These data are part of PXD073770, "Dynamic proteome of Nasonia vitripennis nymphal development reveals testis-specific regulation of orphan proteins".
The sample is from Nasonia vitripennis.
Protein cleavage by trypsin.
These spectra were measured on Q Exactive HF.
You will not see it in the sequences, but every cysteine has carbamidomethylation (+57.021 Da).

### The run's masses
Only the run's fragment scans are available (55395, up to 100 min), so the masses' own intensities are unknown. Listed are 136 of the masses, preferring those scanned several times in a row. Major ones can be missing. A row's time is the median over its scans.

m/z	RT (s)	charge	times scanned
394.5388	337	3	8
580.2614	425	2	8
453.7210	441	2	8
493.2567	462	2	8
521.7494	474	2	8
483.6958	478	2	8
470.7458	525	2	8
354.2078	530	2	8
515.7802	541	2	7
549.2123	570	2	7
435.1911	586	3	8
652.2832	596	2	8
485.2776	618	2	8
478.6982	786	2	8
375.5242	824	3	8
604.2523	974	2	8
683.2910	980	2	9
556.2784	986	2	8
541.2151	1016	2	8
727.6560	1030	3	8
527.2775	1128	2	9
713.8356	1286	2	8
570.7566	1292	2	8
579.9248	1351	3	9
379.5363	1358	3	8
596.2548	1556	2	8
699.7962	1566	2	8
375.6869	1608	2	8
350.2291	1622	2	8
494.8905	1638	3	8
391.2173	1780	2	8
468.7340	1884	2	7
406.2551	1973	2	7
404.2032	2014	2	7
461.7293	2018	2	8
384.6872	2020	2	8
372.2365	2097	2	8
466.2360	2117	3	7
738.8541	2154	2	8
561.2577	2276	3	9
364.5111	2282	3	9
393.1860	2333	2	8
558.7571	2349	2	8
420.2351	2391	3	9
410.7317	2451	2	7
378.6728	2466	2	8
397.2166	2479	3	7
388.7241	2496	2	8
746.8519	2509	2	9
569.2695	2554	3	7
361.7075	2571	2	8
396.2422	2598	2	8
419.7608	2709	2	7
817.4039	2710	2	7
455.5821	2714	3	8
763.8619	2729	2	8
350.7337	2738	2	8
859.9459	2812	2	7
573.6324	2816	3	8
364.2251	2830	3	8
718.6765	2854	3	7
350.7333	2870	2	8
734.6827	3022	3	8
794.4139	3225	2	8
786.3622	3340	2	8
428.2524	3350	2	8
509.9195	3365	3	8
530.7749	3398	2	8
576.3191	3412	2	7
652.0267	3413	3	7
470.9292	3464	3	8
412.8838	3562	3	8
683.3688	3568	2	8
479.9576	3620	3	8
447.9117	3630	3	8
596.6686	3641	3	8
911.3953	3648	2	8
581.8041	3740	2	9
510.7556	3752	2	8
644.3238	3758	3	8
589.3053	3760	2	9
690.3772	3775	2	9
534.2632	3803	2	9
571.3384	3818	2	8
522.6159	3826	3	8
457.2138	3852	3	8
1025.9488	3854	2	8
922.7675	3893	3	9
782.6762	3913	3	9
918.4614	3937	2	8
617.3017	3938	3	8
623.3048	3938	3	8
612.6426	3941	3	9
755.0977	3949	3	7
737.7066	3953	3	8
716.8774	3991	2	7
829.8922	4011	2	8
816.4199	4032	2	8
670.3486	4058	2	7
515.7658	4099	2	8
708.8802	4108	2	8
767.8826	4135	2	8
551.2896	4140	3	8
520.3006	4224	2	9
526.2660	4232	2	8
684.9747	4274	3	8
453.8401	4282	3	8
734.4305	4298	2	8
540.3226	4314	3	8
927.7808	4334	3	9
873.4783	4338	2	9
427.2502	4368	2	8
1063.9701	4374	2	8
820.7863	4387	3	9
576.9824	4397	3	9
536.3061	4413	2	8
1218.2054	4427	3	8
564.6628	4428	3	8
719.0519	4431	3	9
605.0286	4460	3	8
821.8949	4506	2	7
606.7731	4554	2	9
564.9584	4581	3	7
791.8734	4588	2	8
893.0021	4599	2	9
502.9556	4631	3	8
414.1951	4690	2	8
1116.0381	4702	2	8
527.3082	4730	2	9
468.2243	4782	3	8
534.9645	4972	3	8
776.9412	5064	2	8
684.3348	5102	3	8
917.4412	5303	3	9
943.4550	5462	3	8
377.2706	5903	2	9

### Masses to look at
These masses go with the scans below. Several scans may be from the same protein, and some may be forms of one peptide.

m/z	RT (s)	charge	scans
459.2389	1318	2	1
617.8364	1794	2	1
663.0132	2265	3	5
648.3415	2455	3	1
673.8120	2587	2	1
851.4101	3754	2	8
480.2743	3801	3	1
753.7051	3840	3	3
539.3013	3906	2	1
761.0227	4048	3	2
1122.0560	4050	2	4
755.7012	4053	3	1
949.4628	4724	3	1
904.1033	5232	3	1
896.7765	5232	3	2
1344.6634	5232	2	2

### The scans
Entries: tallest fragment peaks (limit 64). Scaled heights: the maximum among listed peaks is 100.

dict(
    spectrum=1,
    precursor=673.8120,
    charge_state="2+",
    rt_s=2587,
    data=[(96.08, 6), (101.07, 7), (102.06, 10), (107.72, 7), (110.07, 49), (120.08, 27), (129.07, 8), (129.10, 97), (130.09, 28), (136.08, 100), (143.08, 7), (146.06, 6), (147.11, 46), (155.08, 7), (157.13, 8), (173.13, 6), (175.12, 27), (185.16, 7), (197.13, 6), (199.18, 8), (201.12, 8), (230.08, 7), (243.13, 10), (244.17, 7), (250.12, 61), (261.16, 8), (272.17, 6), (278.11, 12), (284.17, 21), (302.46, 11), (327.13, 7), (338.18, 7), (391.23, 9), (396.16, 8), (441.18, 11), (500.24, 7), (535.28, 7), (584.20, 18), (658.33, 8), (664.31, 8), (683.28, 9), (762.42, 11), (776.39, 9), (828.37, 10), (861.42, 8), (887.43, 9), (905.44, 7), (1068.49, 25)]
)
Candidates, best first: no confident match

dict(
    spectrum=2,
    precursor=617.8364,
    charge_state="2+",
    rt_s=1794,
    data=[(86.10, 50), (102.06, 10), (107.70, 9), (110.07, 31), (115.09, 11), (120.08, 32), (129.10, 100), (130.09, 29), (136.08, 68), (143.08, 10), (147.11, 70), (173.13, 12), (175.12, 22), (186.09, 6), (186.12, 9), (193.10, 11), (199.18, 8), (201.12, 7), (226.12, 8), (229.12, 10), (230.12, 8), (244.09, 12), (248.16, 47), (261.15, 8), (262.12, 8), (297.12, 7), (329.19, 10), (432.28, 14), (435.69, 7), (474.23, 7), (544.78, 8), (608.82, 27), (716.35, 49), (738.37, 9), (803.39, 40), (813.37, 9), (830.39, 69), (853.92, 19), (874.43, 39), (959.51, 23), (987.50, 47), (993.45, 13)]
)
Candidates, best first: {"TRTDTIDALTK": "very high, 99%"}
Source protein: Protein CutA homolog (A0A7M7G988)
Peak annotations: 147.11 = y_1, 248.16 = y_2, 432.28 = y_4, 474.23 = b_4, 803.39 = b_7, 874.43 = b_8, 987.50 = b_9, 544.78 = b_10^2, 129.10 = y_1-H2O, 130.09 = y_1-NH3, 959.51 = y_9-H2O, 608.82 = p-H2O^2, 201.12 = internal ID-CO, 229.12 = internal ID, 86.10 = L/I immonium
Apparently also in the isolation window: GDAYNGGCLGPR [z=2] - 175.12 = y_1, 244.09 = b_3, 329.19 = y_3, 716.35 = y_7, 830.39 = y_8, 993.45 = y_9

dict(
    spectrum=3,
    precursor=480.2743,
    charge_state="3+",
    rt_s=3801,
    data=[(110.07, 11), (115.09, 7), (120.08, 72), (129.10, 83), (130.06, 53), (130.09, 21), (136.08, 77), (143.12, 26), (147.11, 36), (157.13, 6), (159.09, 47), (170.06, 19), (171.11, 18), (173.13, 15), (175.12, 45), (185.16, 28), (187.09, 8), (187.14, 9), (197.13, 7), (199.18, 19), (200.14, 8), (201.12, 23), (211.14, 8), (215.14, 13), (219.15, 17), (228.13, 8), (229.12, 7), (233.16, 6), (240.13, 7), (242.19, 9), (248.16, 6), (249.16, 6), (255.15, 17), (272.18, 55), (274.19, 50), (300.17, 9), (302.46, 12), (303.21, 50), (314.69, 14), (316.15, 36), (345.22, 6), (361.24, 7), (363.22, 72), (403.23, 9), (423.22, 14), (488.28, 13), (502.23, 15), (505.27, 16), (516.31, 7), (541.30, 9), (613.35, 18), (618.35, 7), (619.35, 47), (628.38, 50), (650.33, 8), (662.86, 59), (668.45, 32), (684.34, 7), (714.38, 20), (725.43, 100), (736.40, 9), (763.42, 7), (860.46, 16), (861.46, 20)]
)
Candidates, best first: {"WISDIVPPIDKR": "very high, 99%"}
Source protein: Protein CutA homolog (A0A7M7G988)
Peak annotations: 175.12 = y_1, 303.21 = y_2, 628.38 = y_5, 314.69 = y_5^2, 725.43 = y_6, 363.22 = y_6^2, 300.17 = b_2, 502.23 = b_4, 714.38 = b_6, 618.35 = y_11-NH3^2, 272.18 = a_2, 316.15 = internal ISD, 423.22 = internal PPID, 159.09 = W immonium

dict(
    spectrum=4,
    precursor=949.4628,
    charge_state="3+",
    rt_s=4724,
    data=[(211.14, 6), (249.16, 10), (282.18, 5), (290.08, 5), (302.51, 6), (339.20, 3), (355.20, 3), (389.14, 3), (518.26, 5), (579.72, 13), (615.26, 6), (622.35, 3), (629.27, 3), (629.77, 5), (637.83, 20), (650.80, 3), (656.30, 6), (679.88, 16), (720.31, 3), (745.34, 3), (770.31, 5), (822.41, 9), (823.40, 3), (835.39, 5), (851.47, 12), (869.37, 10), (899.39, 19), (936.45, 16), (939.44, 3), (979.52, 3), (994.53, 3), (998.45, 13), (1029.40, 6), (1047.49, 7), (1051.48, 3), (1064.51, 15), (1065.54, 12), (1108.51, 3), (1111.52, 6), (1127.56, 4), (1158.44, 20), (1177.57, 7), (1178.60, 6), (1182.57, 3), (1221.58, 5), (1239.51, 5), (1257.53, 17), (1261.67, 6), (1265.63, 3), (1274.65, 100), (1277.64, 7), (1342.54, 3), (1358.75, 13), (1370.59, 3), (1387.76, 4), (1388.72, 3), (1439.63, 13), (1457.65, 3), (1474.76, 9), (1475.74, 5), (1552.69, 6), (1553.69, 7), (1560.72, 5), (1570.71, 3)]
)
Candidates, best first: {"ENHPYEVCEVISLPIQNGNEAYLR selected as M+2": "very high, 99%"}
Source protein: Protein CutA homolog (A0A7M7G988)
Peak annotations: 822.41 = y_7, 936.45 = y_8, 1064.51 = y_9, 1177.57 = y_10, 1274.65 = y_11, 637.83 = y_11^2, 1474.76 = y_13, 770.31 = b_6, 869.37 = b_7, 1029.40 = b_8, 1158.44 = b_9, 579.72 = b_9^2, 1257.53 = b_10, 629.27 = b_10^2, 1370.59 = b_11, 1457.65 = b_12, 1570.71 = b_13, 1047.49 = y_9-NH3, 1239.51 = b_10-H2O, 1439.63 = b_12-H2O, 720.31 = b_12-H2O^2, 1552.69 = b_13-H2O, 1553.69 = b_13-NH3, 211.14 = internal LP, 290.08 = internal CE, 339.20 = internal PIQ, 389.14 = internal EVC, 629.77 = b_10^2 13C

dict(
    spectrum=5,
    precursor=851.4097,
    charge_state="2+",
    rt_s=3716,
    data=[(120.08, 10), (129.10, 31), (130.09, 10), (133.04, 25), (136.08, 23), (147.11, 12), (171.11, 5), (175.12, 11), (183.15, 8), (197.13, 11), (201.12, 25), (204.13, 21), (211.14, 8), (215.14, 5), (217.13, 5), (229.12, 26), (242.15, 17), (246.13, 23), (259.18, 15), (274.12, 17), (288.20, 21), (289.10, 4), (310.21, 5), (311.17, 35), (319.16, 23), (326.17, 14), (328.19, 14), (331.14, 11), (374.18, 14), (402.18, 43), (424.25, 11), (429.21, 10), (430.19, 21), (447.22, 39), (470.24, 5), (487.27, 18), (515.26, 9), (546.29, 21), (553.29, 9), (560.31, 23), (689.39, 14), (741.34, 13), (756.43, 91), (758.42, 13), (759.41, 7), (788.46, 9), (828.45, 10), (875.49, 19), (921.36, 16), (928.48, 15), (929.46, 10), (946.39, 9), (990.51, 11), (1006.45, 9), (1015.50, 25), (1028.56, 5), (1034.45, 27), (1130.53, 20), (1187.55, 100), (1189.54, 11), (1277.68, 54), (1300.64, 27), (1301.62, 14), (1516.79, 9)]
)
Candidates, best first: {"AGLCIGDSGDPLVQDGK": "very high, 99%"}
Source protein: Peptidase S1 domain-containing protein (100114610, A0A7M7IQW6)
Peak annotations: 147.11 = y_1, 204.13 = y_2, 319.16 = y_3, 447.22 = y_4, 546.29 = y_5, 756.43 = y_7, 928.48 = y_9, 1015.50 = y_10, 1130.53 = y_11, 1187.55 = y_12, 1300.64 = y_13, 242.15 = b_3, 402.18 = b_4, 515.26 = b_5, 946.39 = b_10, 129.10 = y_1-H2O, 130.09 = y_1-NH3, 429.21 = y_4-H2O, 430.19 = y_4-NH3, 374.18 = a_4, 487.27 = a_5, 171.11 = internal GL, 183.15 = internal PL-CO, 211.14 = internal PL, 246.13 = internal LC-CO, 274.12 = internal LC, 310.21 = internal PLV, 326.17 = internal DPL, 331.14 = internal GLC, 553.29 = internal PLVQD, 133.04 = C(cam) immonium

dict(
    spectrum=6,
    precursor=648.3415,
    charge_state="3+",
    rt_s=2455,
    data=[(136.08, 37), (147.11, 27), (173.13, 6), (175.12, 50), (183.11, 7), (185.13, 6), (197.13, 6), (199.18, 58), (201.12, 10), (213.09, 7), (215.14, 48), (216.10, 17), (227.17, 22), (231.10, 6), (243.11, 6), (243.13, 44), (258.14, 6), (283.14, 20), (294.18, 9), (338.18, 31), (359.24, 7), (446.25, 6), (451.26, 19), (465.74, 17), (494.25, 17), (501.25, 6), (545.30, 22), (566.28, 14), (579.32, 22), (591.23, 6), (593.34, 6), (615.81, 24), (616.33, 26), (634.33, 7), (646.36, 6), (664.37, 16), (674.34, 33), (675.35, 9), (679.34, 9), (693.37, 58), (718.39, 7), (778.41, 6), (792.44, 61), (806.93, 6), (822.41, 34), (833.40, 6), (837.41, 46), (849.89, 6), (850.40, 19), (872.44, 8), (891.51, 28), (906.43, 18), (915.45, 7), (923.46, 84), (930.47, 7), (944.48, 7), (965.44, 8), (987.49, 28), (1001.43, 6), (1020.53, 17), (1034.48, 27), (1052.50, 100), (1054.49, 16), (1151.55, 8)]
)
Candidates, best first: {"LLAAHSAQVETENQLYR": "high, 90%"}
Source protein: Coiled-coil domain-containing protein 39 (100117449, A0A7M7G2V7)
Peak annotations: 175.12 = y_1, 338.18 = y_2, 451.26 = y_3, 579.32 = y_4, 693.37 = y_5, 822.41 = y_6, 923.46 = y_7, 1052.50 = y_8, 1151.55 = y_9, 915.45 = y_16^2, 227.17 = b_2, 593.34 = b_6, 664.37 = b_7, 792.44 = b_8, 891.51 = b_9, 1020.53 = b_10, 906.43 = y_7-NH3, 1034.48 = y_8-H2O, 850.40 = y_15-NH3^2, 646.36 = b_7-H2O, 674.34 = b_13-NH3^2, 199.18 = a_2, 185.13 = internal LA, 213.09 = internal ET-H2O, 231.10 = internal ET, 243.11 = internal NQ, 136.08 = Y immonium

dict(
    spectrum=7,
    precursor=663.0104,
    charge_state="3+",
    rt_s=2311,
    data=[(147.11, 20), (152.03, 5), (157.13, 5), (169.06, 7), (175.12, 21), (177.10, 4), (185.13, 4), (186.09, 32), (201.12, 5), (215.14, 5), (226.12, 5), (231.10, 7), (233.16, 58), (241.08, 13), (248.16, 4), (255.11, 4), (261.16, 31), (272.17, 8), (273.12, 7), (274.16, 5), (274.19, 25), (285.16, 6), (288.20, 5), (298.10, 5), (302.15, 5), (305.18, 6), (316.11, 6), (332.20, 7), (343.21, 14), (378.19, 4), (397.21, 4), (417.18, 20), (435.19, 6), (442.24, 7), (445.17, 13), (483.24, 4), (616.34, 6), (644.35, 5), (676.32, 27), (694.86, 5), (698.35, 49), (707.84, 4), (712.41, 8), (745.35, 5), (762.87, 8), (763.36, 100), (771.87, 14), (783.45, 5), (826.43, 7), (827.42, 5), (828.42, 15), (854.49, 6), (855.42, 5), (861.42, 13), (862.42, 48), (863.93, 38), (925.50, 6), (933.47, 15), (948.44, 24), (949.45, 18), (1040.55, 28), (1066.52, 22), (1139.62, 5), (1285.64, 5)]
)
Candidates, best first: {"FLAIQETENKELEHGTK": "very high, 99%"}
Source protein: Coiled-coil domain-containing protein 39 (100117449, A0A7M7G2V7)
Peak annotations: 147.11 = y_1, 248.16 = y_2, 305.18 = y_3, 442.24 = y_4, 1285.64 = y_11, 707.84 = y_12^2, 771.87 = y_13^2, 828.42 = y_14^2, 863.93 = y_15^2, 261.16 = b_2, 332.20 = b_3, 762.87 = y_13-H2O^2, 763.36 = y_13-NH3^2, 855.42 = y_15-NH3^2, 861.42 = b_15-H2O^2, 233.16 = a_2
Apparently also in the isolation window: EEGFVSGTEDVR [z=2] - 175.12 = y_1, 274.19 = y_2, 316.11 = b_3, 676.32 = y_6, 862.42 = y_8, 1066.52 = y_10

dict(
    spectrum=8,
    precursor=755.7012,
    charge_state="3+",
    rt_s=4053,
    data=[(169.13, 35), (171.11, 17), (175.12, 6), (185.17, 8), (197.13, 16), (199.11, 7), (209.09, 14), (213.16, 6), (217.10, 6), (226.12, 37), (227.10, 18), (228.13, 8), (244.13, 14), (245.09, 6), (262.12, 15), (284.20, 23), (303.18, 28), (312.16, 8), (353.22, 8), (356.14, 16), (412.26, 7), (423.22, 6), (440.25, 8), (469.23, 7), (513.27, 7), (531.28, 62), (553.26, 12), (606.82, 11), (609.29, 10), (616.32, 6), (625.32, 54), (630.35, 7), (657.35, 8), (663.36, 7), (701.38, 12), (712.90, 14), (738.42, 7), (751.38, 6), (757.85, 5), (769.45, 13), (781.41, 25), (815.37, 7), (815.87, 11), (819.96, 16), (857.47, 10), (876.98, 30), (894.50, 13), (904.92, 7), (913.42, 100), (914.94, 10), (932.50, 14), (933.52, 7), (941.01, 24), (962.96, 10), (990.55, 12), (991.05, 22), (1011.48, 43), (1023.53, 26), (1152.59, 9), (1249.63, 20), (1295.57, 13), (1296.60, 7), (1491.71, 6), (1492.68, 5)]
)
Candidates, best first: {"DKPVPVDVNDFCGVAVPGTEK plus a sodium ion in place of a proton (+21.982 Da), site not determined": "low, 40%"}
Source protein: Peptidase S1 domain-containing protein (100114610, A0A7M7IQW6), if the peptide is right
Peak annotations: 531.28 = y_5, 630.35 = y_6, 701.38 = y_7, 857.47 = y_9, 757.85 = y_14^2, 815.37 = y_15^2, 913.42 = y_17^2, 962.96 = y_18^2, 1011.48 = y_19^2, 244.13 = b_2, 440.25 = b_4, 513.27 = y_5-H2O, 226.12 = b_2-H2O, 227.10 = b_2-NH3, 423.22 = b_4-NH3, 412.26 = a_4, 228.13 = internal GVA, 312.16 = internal PVD, 815.87 = y_15^2 13C

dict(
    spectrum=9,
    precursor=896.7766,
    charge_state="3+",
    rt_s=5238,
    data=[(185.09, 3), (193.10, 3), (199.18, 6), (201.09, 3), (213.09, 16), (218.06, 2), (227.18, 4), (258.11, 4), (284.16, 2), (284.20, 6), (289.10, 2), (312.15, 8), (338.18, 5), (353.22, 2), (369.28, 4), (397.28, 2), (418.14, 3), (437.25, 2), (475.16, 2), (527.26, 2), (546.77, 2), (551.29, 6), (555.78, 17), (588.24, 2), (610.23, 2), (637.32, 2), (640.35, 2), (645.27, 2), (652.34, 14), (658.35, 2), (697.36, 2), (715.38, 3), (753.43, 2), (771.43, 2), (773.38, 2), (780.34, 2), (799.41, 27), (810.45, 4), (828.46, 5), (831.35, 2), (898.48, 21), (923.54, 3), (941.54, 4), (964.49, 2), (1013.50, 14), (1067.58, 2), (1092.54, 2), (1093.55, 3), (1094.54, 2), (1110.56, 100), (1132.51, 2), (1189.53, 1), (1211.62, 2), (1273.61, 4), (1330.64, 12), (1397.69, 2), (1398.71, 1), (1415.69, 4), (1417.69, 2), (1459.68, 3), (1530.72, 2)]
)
Candidates, best first: {"LIGISTWGIGCAEGYPDVFTNVYR": "very high, 99%"}
Source protein: Peptidase S1 domain-containing protein (100114610, A0A7M7IQW6)
Peak annotations: 338.18 = y_2, 437.25 = y_3, 551.29 = y_4, 652.34 = y_5, 799.41 = y_6, 898.48 = y_7, 1013.50 = y_8, 1110.56 = y_9, 555.78 = y_9^2, 1273.61 = y_10, 637.32 = y_10^2, 1330.64 = y_11, 1459.68 = y_12, 1530.72 = y_13, 227.18 = b_2, 284.20 = b_3, 397.28 = b_4, 771.43 = b_7, 828.46 = b_8, 941.54 = b_9, 1415.69 = b_14, 1092.54 = y_9-H2O, 546.77 = y_9-H2O^2, 753.43 = b_7-H2O, 810.45 = b_8-H2O, 1211.62 = b_12-H2O, 1397.69 = b_14-H2O, 199.18 = a_2, 369.28 = a_4, 185.09 = internal PD-CO, 201.09 = internal AE, 213.09 = internal PD, 218.06 = internal GC, 258.11 = internal AEG, 289.10 = internal GCA, 312.15 = internal PDV, 418.14 = internal GCAE, 1093.55 = y_9-H2O 13C

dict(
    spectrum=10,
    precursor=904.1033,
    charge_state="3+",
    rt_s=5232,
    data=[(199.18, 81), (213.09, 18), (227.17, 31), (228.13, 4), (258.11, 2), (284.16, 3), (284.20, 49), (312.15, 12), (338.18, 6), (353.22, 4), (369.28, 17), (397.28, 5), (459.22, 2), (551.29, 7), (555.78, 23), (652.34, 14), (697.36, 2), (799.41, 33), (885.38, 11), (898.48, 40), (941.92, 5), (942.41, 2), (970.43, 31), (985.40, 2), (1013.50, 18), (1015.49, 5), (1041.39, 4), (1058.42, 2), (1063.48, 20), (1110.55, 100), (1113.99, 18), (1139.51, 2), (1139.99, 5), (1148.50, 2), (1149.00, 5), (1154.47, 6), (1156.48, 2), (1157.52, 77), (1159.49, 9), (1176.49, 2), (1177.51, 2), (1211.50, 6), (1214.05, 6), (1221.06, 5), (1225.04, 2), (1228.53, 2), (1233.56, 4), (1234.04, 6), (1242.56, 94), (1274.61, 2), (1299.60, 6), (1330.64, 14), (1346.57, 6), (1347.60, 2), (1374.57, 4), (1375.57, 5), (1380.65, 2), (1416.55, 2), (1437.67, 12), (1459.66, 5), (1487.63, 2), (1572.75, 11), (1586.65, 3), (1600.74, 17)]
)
Against scan 9, this peptide measures about 21.98 Da heavier. The peaks in common include that scan's y_4, y_5, y_6, y_7, y_8, y_9, y_9^2 and y_11. Shifted by that mass: that scan's b_14 to 1437.67.
Candidates, best first: {"LIGISTWGIGCAEGYPDVFTNVYR and a sodium ion in place of a proton (+21.982 Da), position not fixed by the fragments": "high, 90%"}
Source protein: Peptidase S1 domain-containing protein (100114610, A0A7M7IQW6)
Peak annotations: 338.18 = y_2, 551.29 = y_4, 652.34 = y_5, 799.41 = y_6, 898.48 = y_7, 1013.50 = y_8, 1110.55 = y_9, 555.78 = y_9^2, 1330.64 = y_11, 885.38 = y_15^2, 941.92 = y_16^2, 970.43 = y_17^2, 1063.48 = y_18^2, 1113.99 = y_19^2, 1157.52 = y_20^2, 1214.05 = y_21^2, 1242.56 = y_22^2, 227.17 = b_2, 284.20 = b_3, 397.28 = b_4, 1380.65 = b_13, 1437.67 = b_14, 1600.74 = b_15, 1148.50 = y_20-H2O^2, 1149.00 = y_20-NH3^2, 1233.56 = y_22-H2O^2, 1234.04 = y_22-NH3^2, 199.18 = a_2, 369.28 = a_4, 1572.75 = a_15, 213.09 = internal PD, 228.13 = internal GIG, 312.15 = internal PDV, 459.22 = internal PDVF

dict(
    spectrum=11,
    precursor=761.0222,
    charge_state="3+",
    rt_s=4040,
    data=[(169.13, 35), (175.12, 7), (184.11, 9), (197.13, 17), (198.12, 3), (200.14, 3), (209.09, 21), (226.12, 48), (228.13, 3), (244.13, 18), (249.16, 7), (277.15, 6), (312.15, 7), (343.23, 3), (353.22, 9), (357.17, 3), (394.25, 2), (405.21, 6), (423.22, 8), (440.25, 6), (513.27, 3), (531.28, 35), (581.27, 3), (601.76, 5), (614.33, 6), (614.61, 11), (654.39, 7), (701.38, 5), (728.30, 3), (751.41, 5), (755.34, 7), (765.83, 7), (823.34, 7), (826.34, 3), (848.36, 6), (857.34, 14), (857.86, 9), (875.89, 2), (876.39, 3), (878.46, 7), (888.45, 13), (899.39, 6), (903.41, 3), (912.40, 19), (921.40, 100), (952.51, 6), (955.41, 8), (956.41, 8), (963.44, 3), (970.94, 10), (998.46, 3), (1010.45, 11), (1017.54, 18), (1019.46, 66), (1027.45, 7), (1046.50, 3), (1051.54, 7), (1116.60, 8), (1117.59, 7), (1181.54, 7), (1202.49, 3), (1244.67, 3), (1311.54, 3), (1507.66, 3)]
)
Candidates, best first: {"DKPVPVDVNDFCGVAVPGTEK plus a calcium ion in place of two protons (+37.947 Da), site not determined": "low, 40%"}
Source protein: Peptidase S1 domain-containing protein (100114610, A0A7M7IQW6), if the peptide is right
Peak annotations: 531.28 = y_5, 701.38 = y_7, 765.83 = y_14^2, 823.34 = y_15^2, 921.40 = y_17^2, 970.94 = y_18^2, 1019.46 = y_19^2, 244.13 = b_2, 440.25 = b_4, 875.89 = b_16^2, 513.27 = y_5-H2O, 912.40 = y_17-H2O^2, 1010.45 = y_19-H2O^2, 226.12 = b_2-H2O, 423.22 = b_4-NH3, 755.34 = p-NH3^3, 169.13 = internal PV-CO, 197.13 = internal PV, 228.13 = internal GVA, 312.15 = internal PVD, 876.39 = b_16^2 13C

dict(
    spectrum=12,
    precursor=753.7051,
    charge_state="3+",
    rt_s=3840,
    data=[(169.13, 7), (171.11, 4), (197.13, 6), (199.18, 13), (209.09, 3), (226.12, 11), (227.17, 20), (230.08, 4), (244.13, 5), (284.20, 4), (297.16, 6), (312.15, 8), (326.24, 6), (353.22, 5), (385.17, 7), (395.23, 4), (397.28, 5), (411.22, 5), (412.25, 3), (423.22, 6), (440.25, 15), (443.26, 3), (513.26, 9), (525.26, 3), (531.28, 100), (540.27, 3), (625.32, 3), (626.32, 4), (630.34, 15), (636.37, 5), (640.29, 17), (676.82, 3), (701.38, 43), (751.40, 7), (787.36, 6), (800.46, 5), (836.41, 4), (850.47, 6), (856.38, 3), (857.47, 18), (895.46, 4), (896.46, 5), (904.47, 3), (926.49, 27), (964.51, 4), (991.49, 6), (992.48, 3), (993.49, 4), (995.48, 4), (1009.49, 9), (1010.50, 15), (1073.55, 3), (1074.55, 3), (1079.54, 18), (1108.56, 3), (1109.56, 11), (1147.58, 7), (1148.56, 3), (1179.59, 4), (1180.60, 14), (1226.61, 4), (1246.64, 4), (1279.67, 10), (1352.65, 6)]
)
Candidates, best first: no peptide assigned

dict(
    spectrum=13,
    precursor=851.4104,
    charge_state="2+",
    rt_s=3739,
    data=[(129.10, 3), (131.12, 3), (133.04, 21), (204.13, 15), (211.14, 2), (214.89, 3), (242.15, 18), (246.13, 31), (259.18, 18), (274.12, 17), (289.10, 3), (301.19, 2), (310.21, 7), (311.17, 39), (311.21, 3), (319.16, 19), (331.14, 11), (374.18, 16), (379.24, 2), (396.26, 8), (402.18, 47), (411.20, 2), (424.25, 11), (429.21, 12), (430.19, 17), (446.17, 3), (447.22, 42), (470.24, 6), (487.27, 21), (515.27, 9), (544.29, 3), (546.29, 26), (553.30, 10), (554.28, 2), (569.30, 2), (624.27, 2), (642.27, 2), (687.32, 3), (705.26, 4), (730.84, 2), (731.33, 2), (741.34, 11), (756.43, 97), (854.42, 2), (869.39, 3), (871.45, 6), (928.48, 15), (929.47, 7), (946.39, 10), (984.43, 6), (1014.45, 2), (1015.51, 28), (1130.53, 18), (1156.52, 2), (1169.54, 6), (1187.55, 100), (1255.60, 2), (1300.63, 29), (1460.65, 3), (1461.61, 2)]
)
Same precursor as scan 5 and at about the same time. Recurring here: scan 5's y_4, y_5, y_7, y_9, y_10, y_11, y_12 and y_13.
Candidates, best first: {"AGLCIGDSGDPLVQDGK": "very high, 99%"}
Source protein: Peptidase S1 domain-containing protein (100114610, A0A7M7IQW6)
Peak annotations: 204.13 = y_2, 319.16 = y_3, 447.22 = y_4, 546.29 = y_5, 756.43 = y_7, 871.45 = y_8, 928.48 = y_9, 1015.51 = y_10, 1130.53 = y_11, 1187.55 = y_12, 1300.63 = y_13, 1460.65 = y_14, 730.84 = y_14^2, 242.15 = b_3, 402.18 = b_4, 515.27 = b_5, 687.32 = b_7, 946.39 = b_10, 1156.52 = b_12, 1255.60 = b_13, 129.10 = y_1-H2O, 429.21 = y_4-H2O, 430.19 = y_4-NH3, 854.42 = y_8-NH3, 1169.54 = y_12-H2O, 554.28 = b_6-H2O, 374.18 = a_4, 487.27 = a_5, 211.14 = internal PL, 246.13 = internal LC-CO, 274.12 = internal LC, 310.21 = internal PLV, 331.14 = internal GLC, 446.17 = internal CIGD, 553.30 = internal PLVQD, 133.04 = C(cam) immonium

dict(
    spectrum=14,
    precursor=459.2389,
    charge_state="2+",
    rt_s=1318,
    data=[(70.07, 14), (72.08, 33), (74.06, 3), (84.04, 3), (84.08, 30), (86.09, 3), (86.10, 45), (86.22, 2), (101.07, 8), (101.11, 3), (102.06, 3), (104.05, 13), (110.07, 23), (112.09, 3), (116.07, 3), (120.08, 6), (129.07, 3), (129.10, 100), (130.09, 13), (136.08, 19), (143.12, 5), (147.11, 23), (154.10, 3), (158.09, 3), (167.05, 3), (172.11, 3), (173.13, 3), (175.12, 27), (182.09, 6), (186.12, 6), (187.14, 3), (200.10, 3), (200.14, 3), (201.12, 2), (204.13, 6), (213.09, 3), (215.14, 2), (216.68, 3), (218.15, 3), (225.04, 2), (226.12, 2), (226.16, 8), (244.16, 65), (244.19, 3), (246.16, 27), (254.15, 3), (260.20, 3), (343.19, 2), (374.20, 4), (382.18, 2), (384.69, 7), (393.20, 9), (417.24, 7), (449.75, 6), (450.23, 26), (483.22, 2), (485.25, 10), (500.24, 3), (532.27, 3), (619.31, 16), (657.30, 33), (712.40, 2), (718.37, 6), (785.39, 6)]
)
Candidates, best first: {"QAVSDLER": "very high, 99%"}
Source protein: Coiled-coil domain-containing protein 39 (100117449, A0A7M7G2V7)
Peak annotations: 175.12 = y_1, 417.24 = y_3, 532.27 = y_4, 619.31 = y_5, 718.37 = y_6, 200.10 = b_2, 158.09 = y_1-NH3, 182.09 = b_2-H2O, 483.22 = b_5-H2O, 101.07 = a_1, 172.11 = a_2, 450.23 = p-H2O^2, 72.08 = V immonium, 84.04 = E-H2O immonium, 86.10 = L/I immonium, 102.06 = E immonium, 112.09 = R-NH3 immonium

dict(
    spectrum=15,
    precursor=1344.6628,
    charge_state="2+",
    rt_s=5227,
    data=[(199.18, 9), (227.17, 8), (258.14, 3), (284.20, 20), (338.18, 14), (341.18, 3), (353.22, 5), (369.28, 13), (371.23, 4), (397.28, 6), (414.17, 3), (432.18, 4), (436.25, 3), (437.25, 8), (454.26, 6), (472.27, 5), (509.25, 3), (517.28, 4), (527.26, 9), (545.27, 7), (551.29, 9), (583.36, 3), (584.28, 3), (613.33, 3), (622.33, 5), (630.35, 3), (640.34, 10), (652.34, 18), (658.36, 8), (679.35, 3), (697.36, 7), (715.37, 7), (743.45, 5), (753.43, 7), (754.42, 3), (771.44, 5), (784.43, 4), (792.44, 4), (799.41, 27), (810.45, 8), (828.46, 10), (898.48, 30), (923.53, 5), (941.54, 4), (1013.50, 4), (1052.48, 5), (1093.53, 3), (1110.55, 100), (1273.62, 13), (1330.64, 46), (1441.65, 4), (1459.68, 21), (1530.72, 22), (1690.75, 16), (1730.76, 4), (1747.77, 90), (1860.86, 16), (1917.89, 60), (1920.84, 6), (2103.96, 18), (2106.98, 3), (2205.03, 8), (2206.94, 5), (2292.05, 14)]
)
Same neutral mass as scan 9, in a different charge state and at about the same time. Shared peaks include scan 9's y_6, y_7, y_8, y_9, y_10, y_11, y_12 and y_13.
Candidates, best first: {"LIGISTWGIGCAEGYPDVFTNVYR": "very high, 99%"}
Source protein: Peptidase S1 domain-containing protein (100114610, A0A7M7IQW6)
Peak annotations: 338.18 = y_2, 437.25 = y_3, 551.29 = y_4, 652.34 = y_5, 799.41 = y_6, 898.48 = y_7, 1013.50 = y_8, 1110.55 = y_9, 1273.62 = y_10, 1330.64 = y_11, 1459.68 = y_12, 1530.72 = y_13, 1690.75 = y_14, 1747.77 = y_15, 1860.86 = y_16, 1917.89 = y_17, 2103.96 = y_18, 1052.48 = y_18^2, 2292.05 = y_20, 227.17 = b_2, 284.20 = b_3, 397.28 = b_4, 771.44 = b_7, 828.46 = b_8, 941.54 = b_9, 1093.53 = y_9-NH3, 1730.76 = y_15-NH3, 753.43 = b_7-H2O, 810.45 = b_8-H2O, 923.53 = b_9-H2O, 199.18 = a_2, 369.28 = a_4, 743.45 = a_7, 258.14 = internal GIS, 371.23 = internal IGIS, 432.18 = internal STWG

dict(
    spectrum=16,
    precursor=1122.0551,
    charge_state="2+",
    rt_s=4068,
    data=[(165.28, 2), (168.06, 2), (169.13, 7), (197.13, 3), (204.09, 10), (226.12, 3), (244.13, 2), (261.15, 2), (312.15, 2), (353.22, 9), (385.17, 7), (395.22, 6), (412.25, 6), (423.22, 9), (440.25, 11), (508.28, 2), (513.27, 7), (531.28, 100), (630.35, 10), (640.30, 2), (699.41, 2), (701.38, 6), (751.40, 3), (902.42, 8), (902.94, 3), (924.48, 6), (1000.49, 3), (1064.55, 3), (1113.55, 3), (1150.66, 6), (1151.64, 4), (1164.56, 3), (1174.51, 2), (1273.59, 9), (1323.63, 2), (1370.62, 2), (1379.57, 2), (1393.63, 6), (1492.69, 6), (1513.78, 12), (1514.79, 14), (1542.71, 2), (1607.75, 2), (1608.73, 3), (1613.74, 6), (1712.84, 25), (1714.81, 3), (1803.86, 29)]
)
Candidates, best first: {"DKPVPVDVNDFCGVAVPGTEK": "very high, 99%"}
Source protein: Peptidase S1 domain-containing protein (100114610, A0A7M7IQW6)
Peak annotations: 531.28 = y_5, 630.35 = y_6, 701.38 = y_7, 1164.56 = y_11, 640.30 = y_12^2, 1393.63 = y_13, 1492.69 = y_14, 1607.75 = y_15, 1803.86 = y_17, 902.42 = y_17^2, 1000.49 = y_19^2, 1064.55 = y_20^2, 244.13 = b_2, 440.25 = b_4, 751.40 = b_7, 1542.71 = b_14, 1613.74 = b_15, 1712.84 = b_16, 513.27 = y_5-H2O, 226.12 = b_2-H2O, 423.22 = b_4-NH3, 412.25 = a_4, 1113.55 = p-NH3^2, 169.13 = internal PV-CO, 197.13 = internal PV, 312.15 = internal PVD, 385.17 = internal PGTE, 508.28 = internal PVPVD

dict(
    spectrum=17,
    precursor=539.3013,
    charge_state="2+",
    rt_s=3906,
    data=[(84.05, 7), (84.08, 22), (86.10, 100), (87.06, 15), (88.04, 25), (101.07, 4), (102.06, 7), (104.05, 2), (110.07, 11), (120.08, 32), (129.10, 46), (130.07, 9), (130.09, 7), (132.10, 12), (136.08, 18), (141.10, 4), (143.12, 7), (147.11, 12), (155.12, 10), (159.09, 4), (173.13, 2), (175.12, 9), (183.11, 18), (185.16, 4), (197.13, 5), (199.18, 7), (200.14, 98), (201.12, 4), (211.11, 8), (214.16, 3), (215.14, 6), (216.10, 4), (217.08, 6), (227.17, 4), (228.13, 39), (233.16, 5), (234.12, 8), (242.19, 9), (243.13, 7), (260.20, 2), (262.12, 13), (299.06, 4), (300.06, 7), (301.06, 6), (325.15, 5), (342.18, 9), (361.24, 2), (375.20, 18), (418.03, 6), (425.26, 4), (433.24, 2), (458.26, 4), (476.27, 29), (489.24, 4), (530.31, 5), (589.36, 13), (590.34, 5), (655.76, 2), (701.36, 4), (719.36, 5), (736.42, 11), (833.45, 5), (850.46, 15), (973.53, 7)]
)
Candidates, best first: {"NLNFIKSEL": "very high, 99%"}
Source protein: Peptidase S1 domain-containing protein (100114610, A0A7M7IQW6)
Peak annotations: 132.10 = y_1, 476.27 = y_4, 589.36 = y_5, 736.42 = y_6, 850.46 = y_7, 228.13 = b_2, 342.18 = b_3, 489.24 = b_4, 243.13 = y_2-H2O, 458.26 = y_4-H2O, 833.45 = y_7-NH3, 211.11 = b_2-NH3, 325.15 = b_3-NH3, 87.06 = a_1, 200.14 = a_2, 217.08 = internal SE, 234.12 = internal NF-CO, 242.19 = internal IK, 262.12 = internal NF, 375.20 = internal LNF, 84.05 = E-H2O immonium, 84.08 = K-NH3 immonium, 86.10 = L/I immonium, 102.06 = E immonium, 120.08 = F immonium

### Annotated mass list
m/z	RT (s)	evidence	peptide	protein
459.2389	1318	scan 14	QAVSDLER	Coiled-coil domain-containing protein 39 (A0A7M7G2V7)
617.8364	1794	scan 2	TRTDTIDALTK	Protein CutA homolog (A0A7M7G988)
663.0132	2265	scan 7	FLAIQETENKELEHGTK	Coiled-coil domain-containing protein 39 (A0A7M7G2V7)
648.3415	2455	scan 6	LLAAHSAQVETENQLYR	Coiled-coil domain-containing protein 39 (A0A7M7G2V7)
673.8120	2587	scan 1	not assigned	-
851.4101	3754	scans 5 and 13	AGLCIGDSGDPLVQDGK	Peptidase S1 domain-containing protein (A0A7M7IQW6)
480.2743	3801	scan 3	WISDIVPPIDKR	Protein CutA homolog (A0A7M7G988)
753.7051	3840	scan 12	not assigned	-
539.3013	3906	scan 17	NLNFIKSEL	Peptidase S1 domain-containing protein (A0A7M7IQW6)
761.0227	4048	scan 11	DKPVPVDVNDFCGVAVPGTEK, carrying a calcium ion in place of two protons (+37.947 Da) at an undetermined site (only a guess)	Peptidase S1 domain-containing protein (A0A7M7IQW6), if the peptide is right
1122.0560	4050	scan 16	DKPVPVDVNDFCGVAVPGTEK	Peptidase S1 domain-containing protein (A0A7M7IQW6)
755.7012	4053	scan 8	DKPVPVDVNDFCGVAVPGTEK with a sodium ion in place of a proton (+21.982 Da) (unlocalised) (only a guess)	Peptidase S1 domain-containing protein (A0A7M7IQW6), if the peptide is right
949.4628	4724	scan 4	ENHPYEVCEVISLPIQNGNEAYLR selected as M+2	Protein CutA homolog (A0A7M7G988)
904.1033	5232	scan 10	LIGISTWGIGCAEGYPDVFTNVYR with a sodium ion in place of a proton (+21.982 Da); the site is not settled	Peptidase S1 domain-containing protein (A0A7M7IQW6)
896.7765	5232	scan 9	LIGISTWGIGCAEGYPDVFTNVYR	Peptidase S1 domain-containing protein (A0A7M7IQW6)
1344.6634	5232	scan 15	LIGISTWGIGCAEGYPDVFTNVYR	Peptidase S1 domain-containing protein (A0A7M7IQW6)

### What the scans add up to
- Scans 2, 3 and 4: 3 peptides of Protein CutA homolog (A0A7M7G988). These scans cover residues 91-101 and 105-140 of its 148 residues.
- Scans 5, 9, 10, 13, 15, 16 and 17: 4 peptides of Peptidase S1 domain-containing protein (100114610, A0A7M7IQW6). These scans cover residues 192-262 of its 262 residues. Scans 8 and 11 may belong here too.
- Scans 6, 7 and 14: 3 peptides of Coiled-coil domain-containing protein 39 (100117449, A0A7M7G2V7). These scans cover residues 75-91, 271-287 and 785-792 of its 955 residues.